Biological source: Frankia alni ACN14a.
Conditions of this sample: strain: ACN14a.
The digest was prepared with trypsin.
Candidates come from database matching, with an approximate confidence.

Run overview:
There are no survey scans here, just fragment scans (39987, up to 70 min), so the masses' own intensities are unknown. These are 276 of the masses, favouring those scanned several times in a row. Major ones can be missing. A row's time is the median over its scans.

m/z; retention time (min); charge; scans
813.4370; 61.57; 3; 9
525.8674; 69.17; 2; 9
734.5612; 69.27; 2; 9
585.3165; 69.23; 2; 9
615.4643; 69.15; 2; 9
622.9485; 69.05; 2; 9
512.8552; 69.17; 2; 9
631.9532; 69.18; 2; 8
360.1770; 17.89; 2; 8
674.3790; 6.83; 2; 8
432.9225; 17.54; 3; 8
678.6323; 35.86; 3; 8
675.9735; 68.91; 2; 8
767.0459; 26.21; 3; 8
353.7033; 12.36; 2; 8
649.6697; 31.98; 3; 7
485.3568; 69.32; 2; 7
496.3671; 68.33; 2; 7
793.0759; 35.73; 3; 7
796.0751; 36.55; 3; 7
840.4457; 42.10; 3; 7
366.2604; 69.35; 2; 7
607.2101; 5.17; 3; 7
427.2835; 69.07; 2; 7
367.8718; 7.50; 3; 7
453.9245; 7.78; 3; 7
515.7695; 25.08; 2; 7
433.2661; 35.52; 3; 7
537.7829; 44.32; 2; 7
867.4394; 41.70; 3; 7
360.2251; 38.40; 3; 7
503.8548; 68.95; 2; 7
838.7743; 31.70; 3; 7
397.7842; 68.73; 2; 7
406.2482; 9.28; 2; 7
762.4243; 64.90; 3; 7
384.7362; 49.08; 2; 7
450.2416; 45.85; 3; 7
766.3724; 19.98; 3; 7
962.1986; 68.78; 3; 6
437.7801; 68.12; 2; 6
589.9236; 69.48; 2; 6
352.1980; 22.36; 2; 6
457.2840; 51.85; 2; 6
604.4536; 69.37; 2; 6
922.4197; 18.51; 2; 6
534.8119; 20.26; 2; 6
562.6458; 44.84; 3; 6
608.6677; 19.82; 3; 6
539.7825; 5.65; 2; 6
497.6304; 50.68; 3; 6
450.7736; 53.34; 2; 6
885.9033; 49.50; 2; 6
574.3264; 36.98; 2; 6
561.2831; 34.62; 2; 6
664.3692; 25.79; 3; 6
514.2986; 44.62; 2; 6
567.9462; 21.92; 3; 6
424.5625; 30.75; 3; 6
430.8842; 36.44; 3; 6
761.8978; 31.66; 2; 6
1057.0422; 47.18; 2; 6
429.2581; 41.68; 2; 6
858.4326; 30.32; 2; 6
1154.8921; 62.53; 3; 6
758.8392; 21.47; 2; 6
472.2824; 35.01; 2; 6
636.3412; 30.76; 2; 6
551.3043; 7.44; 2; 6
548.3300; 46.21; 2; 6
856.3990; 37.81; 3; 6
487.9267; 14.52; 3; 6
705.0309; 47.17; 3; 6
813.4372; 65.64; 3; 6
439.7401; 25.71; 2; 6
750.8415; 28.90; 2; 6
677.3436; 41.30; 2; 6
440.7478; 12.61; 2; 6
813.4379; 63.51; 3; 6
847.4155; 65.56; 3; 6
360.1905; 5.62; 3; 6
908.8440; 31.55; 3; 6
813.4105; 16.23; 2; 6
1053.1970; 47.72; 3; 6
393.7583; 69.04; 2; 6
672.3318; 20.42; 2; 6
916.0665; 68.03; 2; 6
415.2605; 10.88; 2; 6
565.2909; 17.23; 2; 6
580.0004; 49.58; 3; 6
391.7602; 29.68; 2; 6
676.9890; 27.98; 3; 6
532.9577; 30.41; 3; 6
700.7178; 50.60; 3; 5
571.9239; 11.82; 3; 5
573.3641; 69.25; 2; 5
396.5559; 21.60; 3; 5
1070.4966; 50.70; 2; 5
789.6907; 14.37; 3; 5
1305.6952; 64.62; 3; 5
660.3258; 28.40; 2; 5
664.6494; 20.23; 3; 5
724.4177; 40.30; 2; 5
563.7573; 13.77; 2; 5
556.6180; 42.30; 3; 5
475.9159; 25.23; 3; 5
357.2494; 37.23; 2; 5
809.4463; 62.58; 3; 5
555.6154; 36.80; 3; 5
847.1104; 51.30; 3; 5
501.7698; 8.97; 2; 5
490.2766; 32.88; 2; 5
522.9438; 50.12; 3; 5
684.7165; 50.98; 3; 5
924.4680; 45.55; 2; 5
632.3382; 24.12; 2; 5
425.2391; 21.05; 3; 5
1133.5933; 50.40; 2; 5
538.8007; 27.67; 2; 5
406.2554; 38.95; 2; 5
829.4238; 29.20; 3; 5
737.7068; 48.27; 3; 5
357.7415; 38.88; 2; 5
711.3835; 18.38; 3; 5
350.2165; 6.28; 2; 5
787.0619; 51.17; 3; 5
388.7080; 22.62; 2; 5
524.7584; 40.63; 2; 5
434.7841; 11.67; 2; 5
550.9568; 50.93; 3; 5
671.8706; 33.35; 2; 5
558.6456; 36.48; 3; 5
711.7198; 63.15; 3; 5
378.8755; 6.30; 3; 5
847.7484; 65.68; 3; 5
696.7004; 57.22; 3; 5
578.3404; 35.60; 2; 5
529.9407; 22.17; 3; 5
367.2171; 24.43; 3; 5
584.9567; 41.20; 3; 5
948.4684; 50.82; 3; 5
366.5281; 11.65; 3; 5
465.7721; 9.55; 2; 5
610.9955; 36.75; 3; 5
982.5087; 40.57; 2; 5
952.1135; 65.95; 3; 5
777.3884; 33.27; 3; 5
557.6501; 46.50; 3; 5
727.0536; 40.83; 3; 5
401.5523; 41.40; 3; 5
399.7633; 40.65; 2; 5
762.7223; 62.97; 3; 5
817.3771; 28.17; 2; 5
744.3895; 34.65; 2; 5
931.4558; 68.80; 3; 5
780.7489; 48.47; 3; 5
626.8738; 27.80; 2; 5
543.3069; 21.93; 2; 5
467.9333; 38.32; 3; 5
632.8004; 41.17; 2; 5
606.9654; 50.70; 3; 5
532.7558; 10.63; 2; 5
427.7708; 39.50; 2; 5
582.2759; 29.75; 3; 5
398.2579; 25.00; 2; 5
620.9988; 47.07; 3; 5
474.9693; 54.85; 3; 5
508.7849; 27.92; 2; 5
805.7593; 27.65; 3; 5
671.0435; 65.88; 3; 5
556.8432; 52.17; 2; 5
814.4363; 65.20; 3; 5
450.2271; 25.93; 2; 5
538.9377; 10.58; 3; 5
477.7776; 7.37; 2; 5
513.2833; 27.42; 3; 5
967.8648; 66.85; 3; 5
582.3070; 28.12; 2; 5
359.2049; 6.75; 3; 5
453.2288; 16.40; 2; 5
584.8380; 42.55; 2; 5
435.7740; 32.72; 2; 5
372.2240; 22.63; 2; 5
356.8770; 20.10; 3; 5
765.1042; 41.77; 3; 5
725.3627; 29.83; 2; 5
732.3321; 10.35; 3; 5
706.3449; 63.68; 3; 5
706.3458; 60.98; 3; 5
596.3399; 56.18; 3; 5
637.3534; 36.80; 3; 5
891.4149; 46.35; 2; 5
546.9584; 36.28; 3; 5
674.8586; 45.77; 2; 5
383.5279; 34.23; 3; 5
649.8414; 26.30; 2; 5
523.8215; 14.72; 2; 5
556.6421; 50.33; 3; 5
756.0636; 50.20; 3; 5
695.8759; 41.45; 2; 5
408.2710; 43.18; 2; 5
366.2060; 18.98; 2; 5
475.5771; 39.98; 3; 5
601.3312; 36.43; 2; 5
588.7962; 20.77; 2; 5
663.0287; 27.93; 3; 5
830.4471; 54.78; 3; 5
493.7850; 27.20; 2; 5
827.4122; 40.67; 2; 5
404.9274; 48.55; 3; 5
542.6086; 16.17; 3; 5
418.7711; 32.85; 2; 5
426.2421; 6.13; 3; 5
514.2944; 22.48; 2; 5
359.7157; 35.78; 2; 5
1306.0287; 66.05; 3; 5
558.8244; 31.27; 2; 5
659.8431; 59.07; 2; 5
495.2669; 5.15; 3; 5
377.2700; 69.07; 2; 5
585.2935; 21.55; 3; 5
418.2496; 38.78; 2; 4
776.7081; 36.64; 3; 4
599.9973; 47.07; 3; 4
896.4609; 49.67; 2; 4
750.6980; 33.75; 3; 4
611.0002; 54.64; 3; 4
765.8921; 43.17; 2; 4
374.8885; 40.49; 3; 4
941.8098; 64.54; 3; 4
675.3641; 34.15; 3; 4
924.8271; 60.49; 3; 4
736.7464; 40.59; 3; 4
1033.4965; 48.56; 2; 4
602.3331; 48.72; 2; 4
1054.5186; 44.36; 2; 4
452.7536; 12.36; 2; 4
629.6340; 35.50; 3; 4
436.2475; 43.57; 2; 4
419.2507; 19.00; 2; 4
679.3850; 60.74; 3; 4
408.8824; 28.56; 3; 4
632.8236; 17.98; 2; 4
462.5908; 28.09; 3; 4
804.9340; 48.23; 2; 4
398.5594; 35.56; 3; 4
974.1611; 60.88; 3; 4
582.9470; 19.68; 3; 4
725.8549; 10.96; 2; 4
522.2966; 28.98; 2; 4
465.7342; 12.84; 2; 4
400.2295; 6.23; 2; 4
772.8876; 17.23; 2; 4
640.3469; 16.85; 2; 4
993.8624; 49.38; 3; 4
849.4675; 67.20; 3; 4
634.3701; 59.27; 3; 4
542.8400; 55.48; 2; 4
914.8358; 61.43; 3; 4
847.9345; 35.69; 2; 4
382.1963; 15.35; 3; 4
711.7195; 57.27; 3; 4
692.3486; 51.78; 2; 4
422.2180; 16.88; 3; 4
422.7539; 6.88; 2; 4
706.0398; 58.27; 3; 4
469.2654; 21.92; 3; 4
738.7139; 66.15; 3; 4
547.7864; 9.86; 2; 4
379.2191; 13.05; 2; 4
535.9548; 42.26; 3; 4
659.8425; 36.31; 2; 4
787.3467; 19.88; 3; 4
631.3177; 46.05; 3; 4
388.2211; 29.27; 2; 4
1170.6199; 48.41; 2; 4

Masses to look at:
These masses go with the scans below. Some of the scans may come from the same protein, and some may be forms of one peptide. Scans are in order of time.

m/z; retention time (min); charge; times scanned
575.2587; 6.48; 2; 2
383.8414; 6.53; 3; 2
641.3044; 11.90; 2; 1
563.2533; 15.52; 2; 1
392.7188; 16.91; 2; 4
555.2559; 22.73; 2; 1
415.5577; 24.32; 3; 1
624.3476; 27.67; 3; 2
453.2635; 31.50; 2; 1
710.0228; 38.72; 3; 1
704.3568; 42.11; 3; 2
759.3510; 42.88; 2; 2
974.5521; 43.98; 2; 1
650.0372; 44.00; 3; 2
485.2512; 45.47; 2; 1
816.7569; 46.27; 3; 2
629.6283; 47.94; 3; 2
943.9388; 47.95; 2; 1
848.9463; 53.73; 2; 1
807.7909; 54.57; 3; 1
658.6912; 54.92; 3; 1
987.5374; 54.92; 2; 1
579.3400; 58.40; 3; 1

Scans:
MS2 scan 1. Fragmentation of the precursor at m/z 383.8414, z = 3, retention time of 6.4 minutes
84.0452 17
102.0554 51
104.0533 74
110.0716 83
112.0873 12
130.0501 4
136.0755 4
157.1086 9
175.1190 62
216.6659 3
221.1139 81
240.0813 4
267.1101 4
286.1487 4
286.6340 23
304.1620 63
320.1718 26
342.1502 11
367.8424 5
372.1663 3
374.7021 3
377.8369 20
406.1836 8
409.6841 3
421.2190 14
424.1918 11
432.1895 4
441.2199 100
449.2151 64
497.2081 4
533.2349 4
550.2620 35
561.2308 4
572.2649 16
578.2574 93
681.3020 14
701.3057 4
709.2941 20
Best candidate: RYEEMHER
Assignment confidence: confident, 99%
Close rivals: none found
Matched peaks: 441.2199 (y3), 578.2574 (b4), 110.0716 (immonium H), 221.1139 (y3^2), 104.0533 (immonium M), 449.2151 (b3), 304.1620 (y2), 175.1190 (y1), 102.0554 (immonium E), 550.2620 (a4), 320.1718 (b2), 286.6340 (y4^2), 709.2941 (b5), 377.8369 (precursor-18^3), 84.0452 (immonium E-18), 572.2649 (y4), 681.3020 (a5), 421.2190 (a3), 112.0873 (immonium R-17), 424.1918 (y3-17), 342.1502 (y5-18^2), 157.1086 (y1-18), 432.1895 (b3-17), 136.0755 (immonium Y), 701.3057 (y5), 561.2308 (b4-17), 497.2081 (y7^2), 267.1101 (int(HE)), 286.1487 (y2-18)

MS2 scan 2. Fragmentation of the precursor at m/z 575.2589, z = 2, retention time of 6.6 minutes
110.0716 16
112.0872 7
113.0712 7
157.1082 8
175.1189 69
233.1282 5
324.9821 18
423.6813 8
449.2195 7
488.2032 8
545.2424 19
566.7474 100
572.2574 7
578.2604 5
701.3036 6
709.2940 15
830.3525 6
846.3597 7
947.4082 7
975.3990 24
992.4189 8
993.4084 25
The same neutral mass as scan 1, at another charge and at about the same time. Shared peaks include that scan's b3, b4, b5, y1, y4 and y5.
Best candidate: RYEEMHER
Assignment confidence: confident, 99%
Close rivals: none found
Matched peaks: 566.7474 (precursor-17^2), 175.1189 (y1), 993.4084 (y7), 975.3990 (b7), 110.0716 (immonium H), 709.2940 (b5), 157.1082 (y1-18), 488.2032 (b7^2), 423.6813 (b6^2), 572.2574 (y4), 449.2195 (b3), 846.3597 (b6), 112.0872 (immonium R-17), 947.4082 (a7), 701.3036 (y5), 830.3525 (y6), 578.2604 (b4)

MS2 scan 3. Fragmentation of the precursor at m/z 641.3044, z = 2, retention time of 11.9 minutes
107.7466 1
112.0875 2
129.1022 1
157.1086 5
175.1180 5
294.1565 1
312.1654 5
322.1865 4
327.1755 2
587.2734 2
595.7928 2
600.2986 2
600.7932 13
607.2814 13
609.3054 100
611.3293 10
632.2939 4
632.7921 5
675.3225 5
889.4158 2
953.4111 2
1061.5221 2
Best candidate: RTYADAGM[Oxidation]APGR
Assignment confidence: fairly confident, 90%
Close rivals: none found
Matched peaks: 609.3054 (precursor-64^2), 607.2814 (b5), 611.3293 (y7-64), 175.1180 (y1), 675.3225 (y7), 632.7921 (precursor-17^2), 157.1086 (y1-18), 312.1654 (y3-17), 632.2939 (precursor-18^2), 112.0875 (immonium R-17), 889.4158 (b9-64), 953.4111 (b9)

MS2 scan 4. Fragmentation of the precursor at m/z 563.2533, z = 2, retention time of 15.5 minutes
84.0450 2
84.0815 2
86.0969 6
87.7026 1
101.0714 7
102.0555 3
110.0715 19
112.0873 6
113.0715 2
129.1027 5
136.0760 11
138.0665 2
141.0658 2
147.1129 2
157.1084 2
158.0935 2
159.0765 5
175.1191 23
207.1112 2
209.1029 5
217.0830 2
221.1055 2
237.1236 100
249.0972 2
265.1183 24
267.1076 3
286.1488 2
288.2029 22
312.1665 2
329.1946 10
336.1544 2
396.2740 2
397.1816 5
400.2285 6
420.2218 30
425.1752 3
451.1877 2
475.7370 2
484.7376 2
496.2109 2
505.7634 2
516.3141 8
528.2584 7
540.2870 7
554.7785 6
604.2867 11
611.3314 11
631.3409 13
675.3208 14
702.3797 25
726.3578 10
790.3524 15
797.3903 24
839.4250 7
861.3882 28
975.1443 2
Against scan 3, this peptide measures about 156.10 Da lighter. The peaks in common include scan 3's y1 and y7. Moved by the same mass: that scan's b5 to 451.1877 (b4 here).
Best candidate: TYADAGM[Oxidation]APGR
Assignment confidence: confident, 99%
Close rivals: none found
Matched peaks: 237.1236 (a2), 861.3882 (y9), 265.1183 (b2), 797.3903 (y9-64), 175.1191 (y1), 790.3524 (y8), 675.3208 (y7), 604.2867 (y6), 136.0760 (immonium Y), 329.1946 (y3), 726.3578 (y8-64), 540.2870 (y6-64), 112.0873 (immonium R-17), 400.2285 (y4), 312.1665 (y3-17), 158.0935 (y1-17), 336.1544 (b3), 451.1877 (b4), 157.1084 (y1-18)
Apparently also in the isolation window: ASEHADVEIR, 2+, precursor 563.78. Ions: 159.0765 (b2), 288.2029 (y2), 425.1752 (b4), 516.3141 (y4), 631.3409 (y5), 702.3797 (y6)

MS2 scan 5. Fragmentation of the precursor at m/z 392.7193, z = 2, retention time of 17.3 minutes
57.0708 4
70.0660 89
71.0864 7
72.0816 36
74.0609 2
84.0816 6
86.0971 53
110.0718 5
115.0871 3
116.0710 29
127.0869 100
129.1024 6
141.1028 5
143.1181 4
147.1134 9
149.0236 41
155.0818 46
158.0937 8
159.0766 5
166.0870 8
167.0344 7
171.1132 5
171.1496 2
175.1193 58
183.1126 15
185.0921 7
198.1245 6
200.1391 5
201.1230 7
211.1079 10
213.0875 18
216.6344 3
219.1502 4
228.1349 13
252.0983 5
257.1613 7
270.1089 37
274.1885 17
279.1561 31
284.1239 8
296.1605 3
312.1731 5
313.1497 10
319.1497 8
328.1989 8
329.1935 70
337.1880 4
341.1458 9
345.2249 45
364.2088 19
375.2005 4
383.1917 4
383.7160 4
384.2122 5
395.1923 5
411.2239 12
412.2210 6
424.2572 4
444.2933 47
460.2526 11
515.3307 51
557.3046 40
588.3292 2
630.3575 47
Best candidate: GPDAVAVR
Assignment confidence: confident, 99%
Close rivals: none found
Matched peaks: 127.0869 (a2), 70.0660 (immonium P), 175.1193 (y1), 515.3307 (y5), 444.2933 (y4), 630.3575 (y6), 155.0818 (b2), 345.2249 (y3), 270.1089 (b3), 72.0816 (immonium V), 364.2088 (y7^2), 213.0875 (int(PD)), 274.1885 (y2), 313.1497 (a4), 341.1458 (b4), 158.0937 (y1-17), 328.1989 (y3-17), 284.1239 (int(PDA)), 257.1613 (y2-17), 185.0921 (int(PD-28)), 252.0983 (b3-18), 171.1132 (int(AV)), 143.1181 (int(AV-28)), 383.7160 (precursor-18^2), 383.1917 (int(PDAV))

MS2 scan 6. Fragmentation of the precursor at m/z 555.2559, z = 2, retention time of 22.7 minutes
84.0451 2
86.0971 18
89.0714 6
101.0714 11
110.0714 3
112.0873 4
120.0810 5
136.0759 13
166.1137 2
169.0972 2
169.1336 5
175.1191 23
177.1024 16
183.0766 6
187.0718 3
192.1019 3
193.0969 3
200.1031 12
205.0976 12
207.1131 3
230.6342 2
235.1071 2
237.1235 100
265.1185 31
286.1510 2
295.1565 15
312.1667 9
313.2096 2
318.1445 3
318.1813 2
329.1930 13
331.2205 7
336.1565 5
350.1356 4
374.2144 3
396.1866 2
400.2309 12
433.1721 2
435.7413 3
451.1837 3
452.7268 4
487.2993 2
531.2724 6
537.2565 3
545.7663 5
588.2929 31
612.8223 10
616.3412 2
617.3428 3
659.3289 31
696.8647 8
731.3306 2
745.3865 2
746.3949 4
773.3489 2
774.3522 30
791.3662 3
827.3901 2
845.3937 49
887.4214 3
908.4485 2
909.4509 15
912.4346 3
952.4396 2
Relative to scan 4, this peptide measures about 15.99 Da lighter. The peaks in common include scan 4's b2, b3, b4, y1, y3 and y4. Shifted by that mass: that scan's y6 to 588.2929, y7 to 659.3289, y8 to 774.3522, y9 to 845.3937.
Best candidate: TYADAGMAPGR
Assignment confidence: confident, 99%
Close rivals: none found
Matched peaks: 237.1235 (a2), 845.3937 (y9), 659.3289 (y7), 265.1185 (b2), 588.2929 (y6), 774.3522 (y8), 175.1191 (y1), 329.1930 (y3), 136.0759 (immonium Y), 400.2309 (y4), 312.1667 (y3-17), 531.2724 (y5), 336.1565 (b3), 112.0873 (immonium R-17), 350.1356 (int(YAD)), 451.1837 (b4), 187.0718 (int(AD)), 207.1131 (int(YA-28)), 318.1445 (b3-18), 235.1071 (int(YA)), 827.3901 (y9-18), 433.1721 (b4-18), 169.0972 (int(AP))
Apparently also in the isolation window: AQYEEIAQR, 2+, precursor 554.27. Ions: 200.1031 (b2), 374.2144 (y3), 487.2993 (y4), 616.3412 (y5), 745.3865 (y6), 908.4485 (y7)

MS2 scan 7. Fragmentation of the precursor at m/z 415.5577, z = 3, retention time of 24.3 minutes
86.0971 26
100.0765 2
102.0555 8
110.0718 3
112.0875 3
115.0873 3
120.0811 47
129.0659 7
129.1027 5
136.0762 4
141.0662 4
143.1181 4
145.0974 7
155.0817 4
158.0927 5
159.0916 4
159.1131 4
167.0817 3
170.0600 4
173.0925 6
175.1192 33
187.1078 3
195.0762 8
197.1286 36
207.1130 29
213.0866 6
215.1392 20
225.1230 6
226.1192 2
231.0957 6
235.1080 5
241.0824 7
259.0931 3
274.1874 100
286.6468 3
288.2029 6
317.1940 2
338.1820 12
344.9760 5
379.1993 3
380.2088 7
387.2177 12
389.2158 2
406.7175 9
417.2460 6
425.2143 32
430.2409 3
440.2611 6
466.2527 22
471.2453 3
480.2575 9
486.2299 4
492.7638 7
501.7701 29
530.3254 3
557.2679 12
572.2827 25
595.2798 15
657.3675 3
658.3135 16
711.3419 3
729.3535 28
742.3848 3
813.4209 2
Best candidate: ELATAVRDDVR
Assignment confidence: confident, 99%
Close rivals: none found
Matched peaks: 274.1874 (y2), 175.1192 (y1), 501.7701 (y9^2), 86.0971 (immonium L/I), 466.2527 (y8^2), 215.1392 (a2), 102.0555 (a1), 380.2088 (y6^2), 492.7638 (y9-18^2), 225.1230 (b2-18), 158.0927 (y1-17), 486.2299 (y4-18), 112.0875 (immonium R-17), 742.3848 (y6-17), 389.2158 (y3), 813.4209 (y7-17)

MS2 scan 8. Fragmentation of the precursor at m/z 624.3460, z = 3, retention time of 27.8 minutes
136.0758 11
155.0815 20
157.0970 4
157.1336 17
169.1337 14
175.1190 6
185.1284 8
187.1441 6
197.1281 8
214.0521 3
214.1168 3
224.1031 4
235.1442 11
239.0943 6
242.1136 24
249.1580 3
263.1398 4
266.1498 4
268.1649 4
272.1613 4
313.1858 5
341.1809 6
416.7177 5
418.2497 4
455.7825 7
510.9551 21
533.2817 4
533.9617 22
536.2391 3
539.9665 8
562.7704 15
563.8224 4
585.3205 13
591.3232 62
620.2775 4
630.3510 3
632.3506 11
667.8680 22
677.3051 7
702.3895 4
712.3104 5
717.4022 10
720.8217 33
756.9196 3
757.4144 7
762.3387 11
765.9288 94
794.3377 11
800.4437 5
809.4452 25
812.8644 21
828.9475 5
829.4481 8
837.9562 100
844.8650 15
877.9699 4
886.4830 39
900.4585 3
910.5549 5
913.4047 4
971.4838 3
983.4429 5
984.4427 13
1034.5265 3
Best candidate: VPGSPVAHTDRNVLRPVG
Assignment confidence: confident, 99%
Close rivals: none found
Matched peaks: 837.9562 (y16^2), 765.9288 (y14^2), 591.3232 (y17^3), 886.4830 (y17^2), 809.4452 (y15^2), 242.1136 (int(PGS)), 667.8680 (y12^2), 155.0815 (int(PG)), 169.1337 (a2), 632.3506 (y11^2), 717.4022 (y13^2), 539.9665 (y15^3), 197.1281 (b2), 829.4481 (y16-17^2), 757.4144 (y14-17^2), 455.7825 (y8^2), 341.1809 (b4), 910.5549 (y8), 313.1858 (a4), 828.9475 (y16-18^2), 800.4437 (b15^2), 224.1031 (int(PGS-18)), 563.8224 (y10^2), 877.9699 (y17-17^2), 272.1613 (y3), 157.0970 (y2-18), 268.1649 (int(PVA)), 756.9196 (y14-18^2), 214.1168 (int(NV))

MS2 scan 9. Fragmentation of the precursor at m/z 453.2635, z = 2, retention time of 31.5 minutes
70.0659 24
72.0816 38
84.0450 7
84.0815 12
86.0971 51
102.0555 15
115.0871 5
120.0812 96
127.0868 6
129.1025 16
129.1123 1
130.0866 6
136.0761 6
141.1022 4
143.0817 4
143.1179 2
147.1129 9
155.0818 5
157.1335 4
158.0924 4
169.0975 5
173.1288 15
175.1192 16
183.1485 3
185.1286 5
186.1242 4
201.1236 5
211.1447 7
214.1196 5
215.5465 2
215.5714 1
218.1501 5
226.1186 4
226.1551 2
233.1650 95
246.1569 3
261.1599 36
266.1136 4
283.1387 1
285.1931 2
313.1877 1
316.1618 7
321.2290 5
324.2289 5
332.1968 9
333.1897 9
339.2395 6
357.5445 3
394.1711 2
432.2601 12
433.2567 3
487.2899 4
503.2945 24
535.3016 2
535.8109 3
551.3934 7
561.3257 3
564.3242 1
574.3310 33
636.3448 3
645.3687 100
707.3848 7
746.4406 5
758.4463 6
Best candidate: FLAAAVSAR
Assignment confidence: confident, 99%
Close rivals: none found
Matched peaks: 645.3687 (y7), 120.0812 (immonium F), 233.1650 (a2), 86.0971 (immonium L/I), 72.0816 (immonium V), 261.1599 (b2), 574.3310 (y6), 503.2945 (y5), 175.1192 (y1), 432.2601 (y4), 332.1968 (b3), 333.1897 (y3), 316.1618 (y3-17), 758.4463 (y8), 214.1196 (int(AAA)), 185.1286 (int(LA)), 115.0871 (int(AA-28)), 143.0817 (int(AA)), 157.1335 (int(LA-28)), 158.0924 (y1-17), 246.1569 (y2), 129.1123 (immonium R), 313.1877 (int(AAAV))

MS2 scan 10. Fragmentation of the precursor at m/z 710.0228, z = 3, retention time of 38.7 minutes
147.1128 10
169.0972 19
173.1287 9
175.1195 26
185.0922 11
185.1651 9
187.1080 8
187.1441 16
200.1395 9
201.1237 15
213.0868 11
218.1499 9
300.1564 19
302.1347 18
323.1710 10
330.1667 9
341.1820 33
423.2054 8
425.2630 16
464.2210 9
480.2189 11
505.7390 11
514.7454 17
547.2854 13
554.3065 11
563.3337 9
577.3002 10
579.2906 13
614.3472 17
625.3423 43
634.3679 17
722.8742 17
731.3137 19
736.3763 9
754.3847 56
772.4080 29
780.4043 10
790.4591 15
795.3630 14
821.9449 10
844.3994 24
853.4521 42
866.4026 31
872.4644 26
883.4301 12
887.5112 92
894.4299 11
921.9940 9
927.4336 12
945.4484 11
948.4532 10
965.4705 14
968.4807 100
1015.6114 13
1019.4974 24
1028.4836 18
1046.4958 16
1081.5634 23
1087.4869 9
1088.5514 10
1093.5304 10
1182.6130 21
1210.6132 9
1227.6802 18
Best candidate: GM[Oxidation]RPDGTLTTIDVEAEHLR at M+1
Assignment confidence: confident, 98%
Close rivals: none found
Matched peaks: 968.4807 (y8), 754.3847 (y6), 625.3423 (y5), 853.4521 (y7), 175.1195 (y1), 844.3994 (b8), 1081.5634 (y9), 1182.6130 (y10), 300.1564 (int(VEA)), 731.3137 (b7), 1028.4836 (b10-18), 514.7454 (b10-18^2), 1046.4958 (b10), 425.2630 (y3), 927.4336 (b9-18), 945.4484 (b9), 554.3065 (y4), 780.4043 (b8-64), 736.3763 (y6-18), 1210.6132 (b12-64), 464.2210 (b9-18^2), 330.1667 (int(TID))

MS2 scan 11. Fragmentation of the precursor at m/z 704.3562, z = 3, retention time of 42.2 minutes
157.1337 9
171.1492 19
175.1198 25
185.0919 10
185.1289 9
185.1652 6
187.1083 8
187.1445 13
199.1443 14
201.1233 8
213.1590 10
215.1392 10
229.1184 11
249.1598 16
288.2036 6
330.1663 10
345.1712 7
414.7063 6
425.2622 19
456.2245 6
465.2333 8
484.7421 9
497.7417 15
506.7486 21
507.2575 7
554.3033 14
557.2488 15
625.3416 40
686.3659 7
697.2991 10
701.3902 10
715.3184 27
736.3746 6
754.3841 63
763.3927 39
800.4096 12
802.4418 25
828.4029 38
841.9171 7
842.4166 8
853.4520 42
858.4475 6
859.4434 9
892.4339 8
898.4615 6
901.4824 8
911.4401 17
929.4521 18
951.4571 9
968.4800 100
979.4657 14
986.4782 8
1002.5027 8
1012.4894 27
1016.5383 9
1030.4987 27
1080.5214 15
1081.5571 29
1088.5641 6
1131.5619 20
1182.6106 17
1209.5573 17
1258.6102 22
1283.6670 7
Best candidate: GMRPDGTLTTIDVEAEHLR
Assignment confidence: confident, 99%
Close rivals: none found
Matched peaks: 968.4800 (y8), 754.3841 (y6), 853.4520 (y7), 625.3416 (y5), 828.4029 (b8), 1081.5571 (y9), 1030.4987 (b10), 1012.4894 (b10-18), 715.3184 (b7), 175.1198 (y1), 1258.6102 (b12), 506.7486 (b10-18^2), 425.2622 (y3), 929.4521 (b9), 1182.6106 (y10), 911.4401 (b9-18), 557.2488 (b5), 554.3033 (y4), 187.1445 (int(TL-28)), 800.4096 (a8), 229.1184 (int(ID)), 330.1663 (int(TID)), 215.1392 (int(TL)), 951.4571 (y8-17), 484.7421 (y8^2), 465.2333 (b9^2), 1002.5027 (a10), 201.1233 (int(ID-28)), 1283.6670 (y11), 345.1712 (b3), 736.3746 (y6-18), 414.7063 (b8^2), 288.2036 (y2), 456.2245 (b9-18^2)
Apparently also in the isolation window: LYDDVTGQELVR, 2+, precursor 704.36. Ions: 701.3902 (y6), 802.4418 (y7), 1016.5383 (y9), 1131.5619 (y10)

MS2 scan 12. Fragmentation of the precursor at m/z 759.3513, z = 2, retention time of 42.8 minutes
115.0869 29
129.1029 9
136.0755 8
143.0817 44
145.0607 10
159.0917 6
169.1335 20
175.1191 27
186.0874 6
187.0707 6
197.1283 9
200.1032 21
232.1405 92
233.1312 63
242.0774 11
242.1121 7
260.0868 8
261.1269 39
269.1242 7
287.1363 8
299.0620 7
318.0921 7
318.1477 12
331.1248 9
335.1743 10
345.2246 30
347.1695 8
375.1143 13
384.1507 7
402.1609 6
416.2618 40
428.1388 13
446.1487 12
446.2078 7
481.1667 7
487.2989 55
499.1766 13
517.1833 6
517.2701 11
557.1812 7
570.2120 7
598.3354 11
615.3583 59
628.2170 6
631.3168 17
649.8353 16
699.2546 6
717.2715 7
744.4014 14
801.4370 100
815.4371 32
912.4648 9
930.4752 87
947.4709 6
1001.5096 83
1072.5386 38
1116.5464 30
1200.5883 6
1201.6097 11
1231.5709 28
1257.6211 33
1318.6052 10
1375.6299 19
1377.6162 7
Best candidate: AAGSDDAEWQAALGR
Assignment confidence: confident, 99%
Close rivals: none found
Matched peaks: 801.4370 (y7), 232.1405 (y2), 930.4752 (y8), 1001.5096 (y9), 615.3583 (y6), 487.2989 (y5), 143.0817 (b2), 416.2618 (y4), 1116.5464 (y10), 345.2246 (y3), 115.0869 (a2), 1231.5709 (y11), 175.1191 (y1), 200.1032 (b3), 1375.6299 (y13), 499.1766 (b6-18), 375.1143 (int(GSDD)), 598.3354 (y6-17), 242.0774 (int(GSD-18)), 145.0607 (int(GS)), 1318.6052 (y12), 912.4648 (y8-18), 331.1248 (int(AGSD)), 260.0868 (int(GSD)), 287.1363 (b4), 717.2715 (b8), 384.1507 (b5-18), 570.2120 (b7-18), 269.1242 (b4-18), 318.0921 (int(SDD)), 402.1609 (b5), 699.2546 (b8-18), 159.0917 (immonium W), 187.0707 (int(DA))
Apparently also in the isolation window: M[Oxidation]LGQAADALNGLDGR, 2+, precursor 759.38. Ions: 261.1269 (b2), 318.1477 (b3), 347.1695 (y3), 446.2078 (b4), 517.2701 (y5), 631.3168 (y6), 744.4014 (y7), 815.4371 (y8), 1072.5386 (y11), 1257.6211 (y13)

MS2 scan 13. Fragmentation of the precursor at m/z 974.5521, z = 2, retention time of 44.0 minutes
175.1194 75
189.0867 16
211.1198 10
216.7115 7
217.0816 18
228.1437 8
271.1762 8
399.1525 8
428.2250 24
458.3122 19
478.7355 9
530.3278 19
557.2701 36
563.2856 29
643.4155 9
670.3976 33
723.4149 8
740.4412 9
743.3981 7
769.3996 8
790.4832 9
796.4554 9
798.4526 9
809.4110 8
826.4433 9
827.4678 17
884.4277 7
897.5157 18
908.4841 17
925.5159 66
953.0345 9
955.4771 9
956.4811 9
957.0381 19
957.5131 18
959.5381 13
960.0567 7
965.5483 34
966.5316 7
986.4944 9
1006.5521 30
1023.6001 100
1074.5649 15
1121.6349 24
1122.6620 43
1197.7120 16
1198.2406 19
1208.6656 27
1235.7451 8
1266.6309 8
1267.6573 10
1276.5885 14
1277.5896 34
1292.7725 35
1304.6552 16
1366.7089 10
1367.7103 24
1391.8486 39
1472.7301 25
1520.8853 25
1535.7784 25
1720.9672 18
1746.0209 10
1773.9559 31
Best candidate: ARAEEVGIVPVSPGAGAVLR
Assignment confidence: confident, 99%
Close rivals: none found
Matched peaks: 1023.6001 (y11), 175.1194 (y1), 925.5159 (b9), 1122.6620 (y12), 1391.8486 (y15), 557.2701 (b5), 1292.7725 (y14), 965.5483 (precursor-18^2), 1208.6656 (b12), 1520.8853 (y16), 1121.6349 (b11), 428.2250 (b4), 458.3122 (y4), 897.5157 (a9), 1720.9672 (y18), 827.4678 (y9), 908.4841 (b9-17), 211.1198 (b2-17), 740.4412 (y8), 826.4433 (b8), 798.4526 (a8), 271.1762 (y2-17), 723.4149 (y8-17), 809.4110 (b8-17), 1235.7451 (y13), 228.1437 (b2)

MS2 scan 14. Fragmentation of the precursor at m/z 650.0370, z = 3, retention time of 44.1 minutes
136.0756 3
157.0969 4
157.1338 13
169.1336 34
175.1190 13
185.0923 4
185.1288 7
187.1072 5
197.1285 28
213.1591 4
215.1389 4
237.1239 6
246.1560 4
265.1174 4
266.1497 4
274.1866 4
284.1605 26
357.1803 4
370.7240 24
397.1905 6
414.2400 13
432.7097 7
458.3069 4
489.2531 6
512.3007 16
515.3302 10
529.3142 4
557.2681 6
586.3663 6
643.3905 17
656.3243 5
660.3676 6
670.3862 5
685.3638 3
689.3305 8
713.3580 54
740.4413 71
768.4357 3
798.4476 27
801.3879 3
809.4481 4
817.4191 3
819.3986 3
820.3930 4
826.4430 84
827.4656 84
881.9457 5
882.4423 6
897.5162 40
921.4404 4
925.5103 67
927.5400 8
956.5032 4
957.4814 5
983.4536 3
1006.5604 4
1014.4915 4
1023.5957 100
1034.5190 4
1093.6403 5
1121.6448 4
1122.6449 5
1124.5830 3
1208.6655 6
Same neutral mass as scan 13, in a different charge state and at about the same time. Shared peaks include scan 13's b8, b9, b12, y1, y4, y8, y9 and y11.
Best candidate: ARAEEVGIVPVSPGAGAVLR
Assignment confidence: confident, 99%
Close rivals: none found
Matched peaks: 1023.5957 (y11), 827.4656 (y9), 826.4430 (b8), 740.4413 (y8), 925.5103 (b9), 713.3580 (b7), 897.5162 (a9), 169.1336 (int(VP-28)), 197.1285 (int(VP)), 798.4476 (a8), 284.1605 (int(PVS)), 370.7240 (y8^2), 643.3905 (y7), 512.3007 (y11^2), 175.1190 (y1), 414.2400 (y9^2), 515.3302 (y5), 1208.6655 (b12), 586.3663 (y6), 557.2681 (b5), 187.1072 (int(VS)), 458.3069 (y4), 357.1803 (b7^2), 266.1497 (int(PVS-18)), 213.1591 (int(IV)), 1006.5604 (y11-17), 185.0923 (int(SP)), 157.0969 (int(VG)), 685.3638 (a7)

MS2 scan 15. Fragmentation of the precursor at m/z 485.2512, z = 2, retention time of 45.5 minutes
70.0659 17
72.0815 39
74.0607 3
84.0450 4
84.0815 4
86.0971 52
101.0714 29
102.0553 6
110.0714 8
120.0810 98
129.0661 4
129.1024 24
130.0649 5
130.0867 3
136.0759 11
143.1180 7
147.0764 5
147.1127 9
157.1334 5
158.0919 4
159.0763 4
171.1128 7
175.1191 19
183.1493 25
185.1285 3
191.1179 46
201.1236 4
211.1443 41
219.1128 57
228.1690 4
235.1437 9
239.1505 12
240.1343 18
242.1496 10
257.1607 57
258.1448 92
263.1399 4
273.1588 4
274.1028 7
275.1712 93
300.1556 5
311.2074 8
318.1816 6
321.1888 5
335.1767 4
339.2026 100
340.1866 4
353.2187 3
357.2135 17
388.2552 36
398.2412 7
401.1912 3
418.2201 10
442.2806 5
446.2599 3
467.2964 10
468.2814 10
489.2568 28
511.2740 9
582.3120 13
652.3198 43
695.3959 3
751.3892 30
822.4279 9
Best candidate: FAVYAGWR
Assignment confidence: confident, 99%
Close rivals: none found
Matched peaks: 120.0810 (immonium F), 219.1128 (b2), 191.1179 (a2), 652.3198 (y5), 72.0815 (immonium V), 751.3892 (y6), 489.2568 (y4), 175.1191 (y1), 136.0759 (immonium Y), 418.2201 (y3), 822.4279 (y7), 318.1816 (b3), 158.0919 (y1-17), 401.1912 (y3-17)

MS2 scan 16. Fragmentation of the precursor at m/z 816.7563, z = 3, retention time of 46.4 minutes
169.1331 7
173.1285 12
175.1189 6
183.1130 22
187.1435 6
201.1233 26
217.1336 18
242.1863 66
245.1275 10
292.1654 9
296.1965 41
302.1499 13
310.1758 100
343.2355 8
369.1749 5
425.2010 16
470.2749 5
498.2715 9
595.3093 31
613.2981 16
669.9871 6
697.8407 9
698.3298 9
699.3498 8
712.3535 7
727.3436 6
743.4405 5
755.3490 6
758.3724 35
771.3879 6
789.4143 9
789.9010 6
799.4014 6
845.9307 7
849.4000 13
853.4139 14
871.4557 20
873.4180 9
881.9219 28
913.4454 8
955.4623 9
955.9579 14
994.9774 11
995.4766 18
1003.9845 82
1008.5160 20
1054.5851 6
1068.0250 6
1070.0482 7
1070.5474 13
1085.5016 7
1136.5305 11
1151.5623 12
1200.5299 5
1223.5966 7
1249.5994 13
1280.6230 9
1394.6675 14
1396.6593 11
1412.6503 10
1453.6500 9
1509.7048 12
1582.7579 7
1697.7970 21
Best candidate: VTLKPFGPVDNGSQHLYGLDYK
Assignment confidence: confident, 99%
Close rivals: none found
Matched peaks: 310.1758 (y2), 1003.9845 (y18^2), 242.1863 (int(LK)), 296.1965 (b3-18), 758.3724 (y6), 595.3093 (y5), 881.9219 (y16^2), 201.1233 (b2), 183.1130 (b2-18), 1008.5160 (y8), 871.4557 (y7), 217.1336 (int(PF-28)), 995.4766 (y18-17^2), 425.2010 (y3), 613.2981 (int(PFGPVD)), 853.4139 (y15^2), 1394.6675 (y12), 955.9579 (y17^2 isotope), 1070.5474 (b20^2 isotope), 302.1499 (int(PFG)), 1509.7048 (y13), 173.1285 (a2), 1151.5623 (b21^2), 994.9774 (y18-18^2), 245.1275 (int(PF)), 955.4623 (y17^2), 1280.6230 (y11), 789.4143 (b15^2), 697.8407 (y12^2), 292.1654 (y2-18), 873.4180 (y16-17^2), 498.2715 (int(PFGPV)), 343.2355 (int(TLK)), 1070.0482 (b20^2), 712.3535 (b14-17^2), 1223.5966 (y10), 1068.0250 (y19^2), 755.3490 (y13^2), 1054.5851 (b10), 743.4405 (b7), 369.1749 (int(GPVD))

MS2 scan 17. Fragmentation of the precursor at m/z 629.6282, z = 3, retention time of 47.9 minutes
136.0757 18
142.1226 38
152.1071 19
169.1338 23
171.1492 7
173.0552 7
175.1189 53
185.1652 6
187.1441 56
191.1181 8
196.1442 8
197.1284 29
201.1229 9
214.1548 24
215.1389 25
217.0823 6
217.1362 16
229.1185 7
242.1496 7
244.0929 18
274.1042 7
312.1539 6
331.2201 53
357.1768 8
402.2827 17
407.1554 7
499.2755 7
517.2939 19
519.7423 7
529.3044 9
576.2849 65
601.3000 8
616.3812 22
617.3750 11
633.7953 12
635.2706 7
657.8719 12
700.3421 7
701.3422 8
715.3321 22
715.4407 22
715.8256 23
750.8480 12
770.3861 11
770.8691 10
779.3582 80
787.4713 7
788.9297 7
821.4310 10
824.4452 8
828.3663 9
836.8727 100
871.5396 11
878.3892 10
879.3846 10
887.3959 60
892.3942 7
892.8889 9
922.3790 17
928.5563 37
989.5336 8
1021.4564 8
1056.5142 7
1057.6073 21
Best candidate: LTDGAYDLVFC[Carbamidomethyl]DADRR
Assignment confidence: confident, 99%
Close rivals: none found
Matched peaks: 836.8727 (y14^2), 779.3582 (y13^2), 576.2849 (y9^2), 887.3959 (y15^2), 187.1441 (a2), 175.1189 (y1), 331.2201 (y2), 197.1284 (b2-18), 215.1389 (b2), 715.3321 (y11^2), 244.0929 (int(DGA)), 136.0757 (immonium Y), 922.3790 (y7-17), 750.8480 (y12^2), 633.7953 (y10^2), 878.3892 (y15-18^2), 828.3663 (y14-17^2), 201.1229 (int(DL-28)), 1021.4564 (y8-17), 274.1042 (int(TDG)), 407.1554 (int(DGAY)), 229.1185 (int(DL)), 519.7423 (y8^2), 499.2755 (y4-18), 173.0552 (int(DG)), 217.0823 (int(TD)), 312.1539 (b3-18)
Apparently also in the isolation window: QIAFNSGLEGGVVVDKVR, 3+, precursor 630.01. Ions: 242.1496 (b2), 402.2827 (y3), 616.3812 (y5), 715.4407 (y6), 871.5396 (y8), 928.5563 (y9)

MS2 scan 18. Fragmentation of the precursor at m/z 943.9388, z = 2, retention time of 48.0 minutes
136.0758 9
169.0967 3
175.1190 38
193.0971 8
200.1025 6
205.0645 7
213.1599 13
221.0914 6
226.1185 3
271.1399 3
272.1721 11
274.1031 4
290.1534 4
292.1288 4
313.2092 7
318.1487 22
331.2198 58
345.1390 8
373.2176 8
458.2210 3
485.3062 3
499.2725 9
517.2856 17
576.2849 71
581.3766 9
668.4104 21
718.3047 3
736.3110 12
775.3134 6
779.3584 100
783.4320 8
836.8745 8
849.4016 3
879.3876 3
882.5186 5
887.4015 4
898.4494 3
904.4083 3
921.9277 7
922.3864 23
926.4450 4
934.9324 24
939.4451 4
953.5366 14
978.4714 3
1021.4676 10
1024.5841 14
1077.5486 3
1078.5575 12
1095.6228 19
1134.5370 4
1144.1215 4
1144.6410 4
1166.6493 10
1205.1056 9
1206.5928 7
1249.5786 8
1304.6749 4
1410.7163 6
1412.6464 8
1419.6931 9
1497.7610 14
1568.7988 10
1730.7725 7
The same neutral mass as scan 17, in a different charge state and at about the same time. Recurring here: that scan's y1, y2, y9^2, y13^2, y14^2 and y15^2.
Best candidate: LTDGAYDLVFC[Carbamidomethyl]DADRR
Assignment confidence: confident, 99%
Close rivals: none found
Matched peaks: 779.3584 (y13^2), 576.2849 (y9^2), 331.2198 (y2), 175.1190 (y1), 934.9324 (precursor-18^2), 922.3864 (y7-17), 517.2856 (y4), 213.1599 (int(LV)), 736.3110 (b7), 1021.4676 (y8-17), 499.2725 (y4-18), 136.0758 (immonium Y), 1412.6464 (y11-17), 836.8745 (y14^2), 345.1390 (int(TDGA)), 1249.5786 (y10-17), 313.2092 (y2-18), 775.3134 (y6-17), 274.1031 (int(TDG)), 887.4015 (y15^2), 292.1288 (int(GAY)), 1134.5370 (y9-17), 458.2210 (b5), 718.3047 (b7-18), 849.4016 (b8)

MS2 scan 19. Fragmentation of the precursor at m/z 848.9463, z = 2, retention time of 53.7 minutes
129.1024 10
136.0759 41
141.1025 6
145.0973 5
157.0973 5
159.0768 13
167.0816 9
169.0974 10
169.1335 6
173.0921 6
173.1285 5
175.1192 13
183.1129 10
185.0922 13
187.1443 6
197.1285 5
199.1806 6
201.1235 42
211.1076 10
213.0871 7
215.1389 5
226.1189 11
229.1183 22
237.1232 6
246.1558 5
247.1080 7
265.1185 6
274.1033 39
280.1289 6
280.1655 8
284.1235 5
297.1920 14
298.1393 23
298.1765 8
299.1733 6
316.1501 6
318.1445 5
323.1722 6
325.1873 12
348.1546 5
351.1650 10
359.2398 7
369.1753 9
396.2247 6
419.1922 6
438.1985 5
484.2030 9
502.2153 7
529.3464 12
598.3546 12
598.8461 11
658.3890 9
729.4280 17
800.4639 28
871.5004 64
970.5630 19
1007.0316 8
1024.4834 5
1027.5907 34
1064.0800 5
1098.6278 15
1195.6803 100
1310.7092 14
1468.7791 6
Best candidate: EVSADPAGVAAAEAVLAR
Assignment confidence: confident, 99%
Close rivals: none found
Matched peaks: 1195.6803 (y13), 871.5004 (y9), 201.1235 (a2), 274.1033 (int(SAD)), 1027.5907 (y11), 800.4639 (y8), 298.1393 (b3-18), 229.1183 (b2), 970.5630 (y10), 729.4280 (y7), 1098.6278 (y12), 1310.7092 (y14), 175.1192 (y1), 185.0922 (int(DP-28)), 159.0768 (int(SA)), 529.3464 (y5), 325.1873 (int(PAGV)), 226.1189 (int(PAG)), 211.1076 (b2-18), 129.1024 (int(GV-28)), 169.0974 (int(PA)), 369.1753 (b4-18), 484.2030 (b5-18), 658.3890 (y6), 502.2153 (b5), 359.2398 (y3), 213.0871 (int(DP)), 299.1733 (int(AGVA)), 141.1025 (int(PA-28)), 316.1501 (b3), 396.2247 (int(PAGVA)), 1468.7791 (y16), 246.1558 (y2), 157.0973 (int(GV)), 284.1235 (int(ADP))

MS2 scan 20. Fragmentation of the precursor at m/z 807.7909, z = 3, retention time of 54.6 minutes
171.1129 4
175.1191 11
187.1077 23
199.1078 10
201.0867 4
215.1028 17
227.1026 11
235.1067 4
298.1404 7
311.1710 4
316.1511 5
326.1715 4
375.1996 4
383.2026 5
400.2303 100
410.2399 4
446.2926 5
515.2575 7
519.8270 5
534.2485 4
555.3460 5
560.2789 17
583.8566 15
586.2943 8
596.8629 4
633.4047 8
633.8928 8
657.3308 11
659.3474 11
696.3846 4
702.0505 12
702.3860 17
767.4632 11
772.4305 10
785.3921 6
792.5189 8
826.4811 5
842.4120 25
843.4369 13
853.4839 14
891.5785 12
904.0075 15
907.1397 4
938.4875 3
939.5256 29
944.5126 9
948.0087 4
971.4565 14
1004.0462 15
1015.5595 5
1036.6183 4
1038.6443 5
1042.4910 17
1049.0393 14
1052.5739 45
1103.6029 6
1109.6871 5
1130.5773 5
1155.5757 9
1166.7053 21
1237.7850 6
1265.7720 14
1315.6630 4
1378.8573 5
Best candidate: LLRPGGVVVFAGVLAEGQAADPGAR at M+1
Assignment confidence: confident, 99%
Close rivals: none found
Matched peaks: 400.2303 (y4), 842.4120 (y9), 1166.7053 (b12), 1042.4910 (y11), 583.8566 (b12^2), 971.4565 (y10), 1265.7720 (b13), 891.5785 (b9), 657.3308 (y7), 175.1191 (y1), 1155.5757 (y12), 586.2943 (y6), 515.2575 (y5), 1237.7850 (a13), 785.3921 (y8), 519.8270 (b10^2), 446.2926 (b9^2), 1038.6443 (b10), 555.3460 (b11^2), 383.2026 (y4-17), 1109.6871 (b11), 1378.8573 (b14), 410.2399 (int(PGGVV)), 311.1710 (int(PGGV)), 201.0867 (int(AE))

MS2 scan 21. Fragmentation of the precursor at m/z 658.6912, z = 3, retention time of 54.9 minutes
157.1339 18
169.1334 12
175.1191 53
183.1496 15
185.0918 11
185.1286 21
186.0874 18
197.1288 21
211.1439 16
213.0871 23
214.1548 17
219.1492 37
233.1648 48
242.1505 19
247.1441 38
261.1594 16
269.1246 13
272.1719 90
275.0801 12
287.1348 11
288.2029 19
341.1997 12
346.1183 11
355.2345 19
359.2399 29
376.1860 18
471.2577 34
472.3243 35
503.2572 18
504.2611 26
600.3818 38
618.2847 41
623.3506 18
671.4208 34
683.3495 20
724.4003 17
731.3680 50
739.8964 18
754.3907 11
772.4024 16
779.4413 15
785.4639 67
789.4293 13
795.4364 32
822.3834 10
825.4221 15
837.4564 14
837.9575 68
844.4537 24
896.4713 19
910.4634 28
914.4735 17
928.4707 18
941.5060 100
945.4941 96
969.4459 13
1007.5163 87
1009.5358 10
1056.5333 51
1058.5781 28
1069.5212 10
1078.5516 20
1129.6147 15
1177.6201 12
Best candidate: GQTLIAGGVVAPDATSFTLR
Assignment confidence: confident, 98%
Close rivals: none found
Matched peaks: 1007.5163 (y9), 175.1191 (y1), 795.4364 (y7), 910.4634 (y8), 504.2611 (y9^2), 1078.5516 (y10), 355.2345 (int(LIAG)), 242.1505 (int(IAG)), 288.2029 (y2), 623.3506 (y5), 186.0874 (b2), 724.4003 (y6), 779.4413 (b9-18), 269.1246 (b3-18), 1177.6201 (y11), 287.1348 (b3)

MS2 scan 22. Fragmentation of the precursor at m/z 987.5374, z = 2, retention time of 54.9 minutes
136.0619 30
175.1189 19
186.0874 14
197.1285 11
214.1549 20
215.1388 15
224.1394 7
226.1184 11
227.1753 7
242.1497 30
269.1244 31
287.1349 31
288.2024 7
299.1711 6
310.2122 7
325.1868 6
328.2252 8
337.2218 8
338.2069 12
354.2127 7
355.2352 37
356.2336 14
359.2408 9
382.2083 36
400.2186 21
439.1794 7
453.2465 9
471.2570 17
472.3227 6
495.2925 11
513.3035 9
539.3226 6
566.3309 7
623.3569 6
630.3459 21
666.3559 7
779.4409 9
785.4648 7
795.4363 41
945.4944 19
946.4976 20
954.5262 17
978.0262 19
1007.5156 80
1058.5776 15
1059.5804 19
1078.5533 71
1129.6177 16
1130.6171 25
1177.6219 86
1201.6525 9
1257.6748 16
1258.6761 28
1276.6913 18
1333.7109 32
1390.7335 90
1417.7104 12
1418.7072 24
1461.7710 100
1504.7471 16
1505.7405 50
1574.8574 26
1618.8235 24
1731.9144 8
Same neutral mass as scan 21, at another charge and at about the same time. Shared peaks include scan 21's b3, y1, y2, y5, y7, y9, y10 and y11.
Best candidate: GQTLIAGGVVAPDATSFTLR
Assignment confidence: confident, 99%
Close rivals: none found
Matched peaks: 1461.7710 (y15), 1390.7335 (y14), 1177.6219 (y11), 1007.5156 (y9), 1078.5533 (y10), 795.4363 (y7), 355.2352 (int(LIAG)), 382.2083 (b4-18), 1333.7109 (y13), 269.1244 (b3-18), 287.1349 (b3), 242.1497 (int(IAG)), 1258.6761 (y12-18), 1574.8574 (y16), 400.2186 (b4), 175.1189 (y1), 1276.6913 (y12), 215.1388 (int(TL)), 186.0874 (b2), 197.1285 (int(TL-18)), 495.2925 (b5-18), 513.3035 (b5), 779.4409 (b9-18), 328.2252 (int(TLI)), 310.2122 (int(TLI-18)), 288.2024 (y2), 227.1753 (int(LI)), 566.3309 (b6-18), 299.1711 (int(IAGG)), 623.3569 (y5)

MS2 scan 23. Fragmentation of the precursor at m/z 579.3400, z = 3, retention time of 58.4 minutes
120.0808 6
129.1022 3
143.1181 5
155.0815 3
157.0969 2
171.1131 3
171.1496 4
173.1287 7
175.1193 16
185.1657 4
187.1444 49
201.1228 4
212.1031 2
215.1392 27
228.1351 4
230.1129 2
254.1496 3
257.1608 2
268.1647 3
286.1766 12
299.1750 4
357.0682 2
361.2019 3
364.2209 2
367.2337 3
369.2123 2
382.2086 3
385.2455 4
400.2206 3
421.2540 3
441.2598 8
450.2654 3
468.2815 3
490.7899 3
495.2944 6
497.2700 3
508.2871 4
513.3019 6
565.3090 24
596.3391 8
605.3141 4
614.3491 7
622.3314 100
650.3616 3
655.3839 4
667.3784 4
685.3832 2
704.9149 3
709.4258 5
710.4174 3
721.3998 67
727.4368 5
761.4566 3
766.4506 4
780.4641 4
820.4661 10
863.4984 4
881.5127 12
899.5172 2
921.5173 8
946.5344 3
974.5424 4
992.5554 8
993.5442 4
Best candidate: TAVGAPLAVIAAAPAMRR
Assignment confidence: tentative, 40%
Close rivals: none found
Matched peaks: 175.1193 (y1), 780.4641 (b9), 497.2700 (b6), 382.2086 (b5-18), 155.0815 (b2-18), 400.2206 (b5), 254.1496 (b3-18)

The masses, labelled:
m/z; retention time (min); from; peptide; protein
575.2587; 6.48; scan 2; RYEEMHER; Methyltransferase (Q0RG56)
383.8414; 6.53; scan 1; RYEEMHER; Methyltransferase (Q0RG56)
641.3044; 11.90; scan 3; RTYADAGM[Oxidation]APGR; Methyltransferase (O-methyltransferase) (Q0RCV8)
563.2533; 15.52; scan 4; TYADAGM[Oxidation]APGR; Methyltransferase (O-methyltransferase) (Q0RCV8)
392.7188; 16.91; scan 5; GPDAVAVR; Methyltransferase (O-methyltransferase) (Q0RCV8)
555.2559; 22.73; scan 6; TYADAGMAPGR; Methyltransferase (O-methyltransferase) (Q0RCV8)
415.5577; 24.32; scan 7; ELATAVRDDVR; Methyltransferase (O-methyltransferase) (Q0RCV8)
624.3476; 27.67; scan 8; VPGSPVAHTDRNVLRPVG; THAP4-like heme-binding domain-containing protein (Q0RKQ7)
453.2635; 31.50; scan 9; FLAAAVSAR; Methyltransferase (O-methyltransferase) (Q0RCV8)
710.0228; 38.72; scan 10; GM[Oxidation]RPDGTLTTIDVEAEHLR at M+1; Methyltransferase (O-methyltransferase) (Q0RCV8)
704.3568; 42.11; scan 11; GMRPDGTLTTIDVEAEHLR; Methyltransferase (O-methyltransferase) (Q0RCV8)
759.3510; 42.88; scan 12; AAGSDDAEWQAALGR; Methyltransferase (Q0RG56)
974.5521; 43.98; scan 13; ARAEEVGIVPVSPGAGAVLR; Methyltransferase (O-methyltransferase) (Q0RCV8)
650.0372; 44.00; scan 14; ARAEEVGIVPVSPGAGAVLR; Methyltransferase (O-methyltransferase) (Q0RCV8)
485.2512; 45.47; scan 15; FAVYAGWR; Methyltransferase (Q0RG56)
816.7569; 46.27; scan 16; VTLKPFGPVDNGSQHLYGLDYK; THAP4-like heme-binding domain-containing protein (Q0RKQ7)
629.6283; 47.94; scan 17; LTDGAYDLVFC[Carbamidomethyl]DADRR; Methyltransferase (O-methyltransferase) (Q0RCV8)
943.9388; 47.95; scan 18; LTDGAYDLVFC[Carbamidomethyl]DADRR; Methyltransferase (O-methyltransferase) (Q0RCV8)
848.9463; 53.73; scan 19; EVSADPAGVAAAEAVLAR; Uridine phosphorylase (Q0RIM4)
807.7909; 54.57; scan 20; LLRPGGVVVFAGVLAEGQAADPGAR at M+1; Methyltransferase (O-methyltransferase) (Q0RCV8)
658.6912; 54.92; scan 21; GQTLIAGGVVAPDATSFTLR; THAP4-like heme-binding domain-containing protein (Q0RKQ7)
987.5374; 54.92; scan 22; GQTLIAGGVVAPDATSFTLR; THAP4-like heme-binding domain-containing protein (Q0RKQ7)
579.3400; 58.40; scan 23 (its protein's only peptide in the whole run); TAVGAPLAVIAAAPAMRR (only a guess); histidine kinase (Q0RUE6), if the peptide is right (rests on one peptide)

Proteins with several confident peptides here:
- Scans 1, 2, 12 and 15: 3 peptides of Methyltransferase (FRAAL4892, Q0RG56). These scans cover residues 163-170, 174-188 and 221-228 of its 229 residues.
- Scans 3, 4, 5, 6, 7, 9, 10, 11, 13, 14, 17, 18 and 20: 9 peptides of Methyltransferase (O-methyltransferase) (FRAAL6092, Q0RCV8). These scans cover residues 31-59, 78-96, 100-111, 126-141 and 153-196 of its 220 residues.
- Scans 8, 16, 21 and 22: 3 peptides of THAP4-like heme-binding domain-containing protein (FRAAL3254, Q0RKQ7). These scans cover residues 66-87, 124-143 and 193-210 of its 210 residues.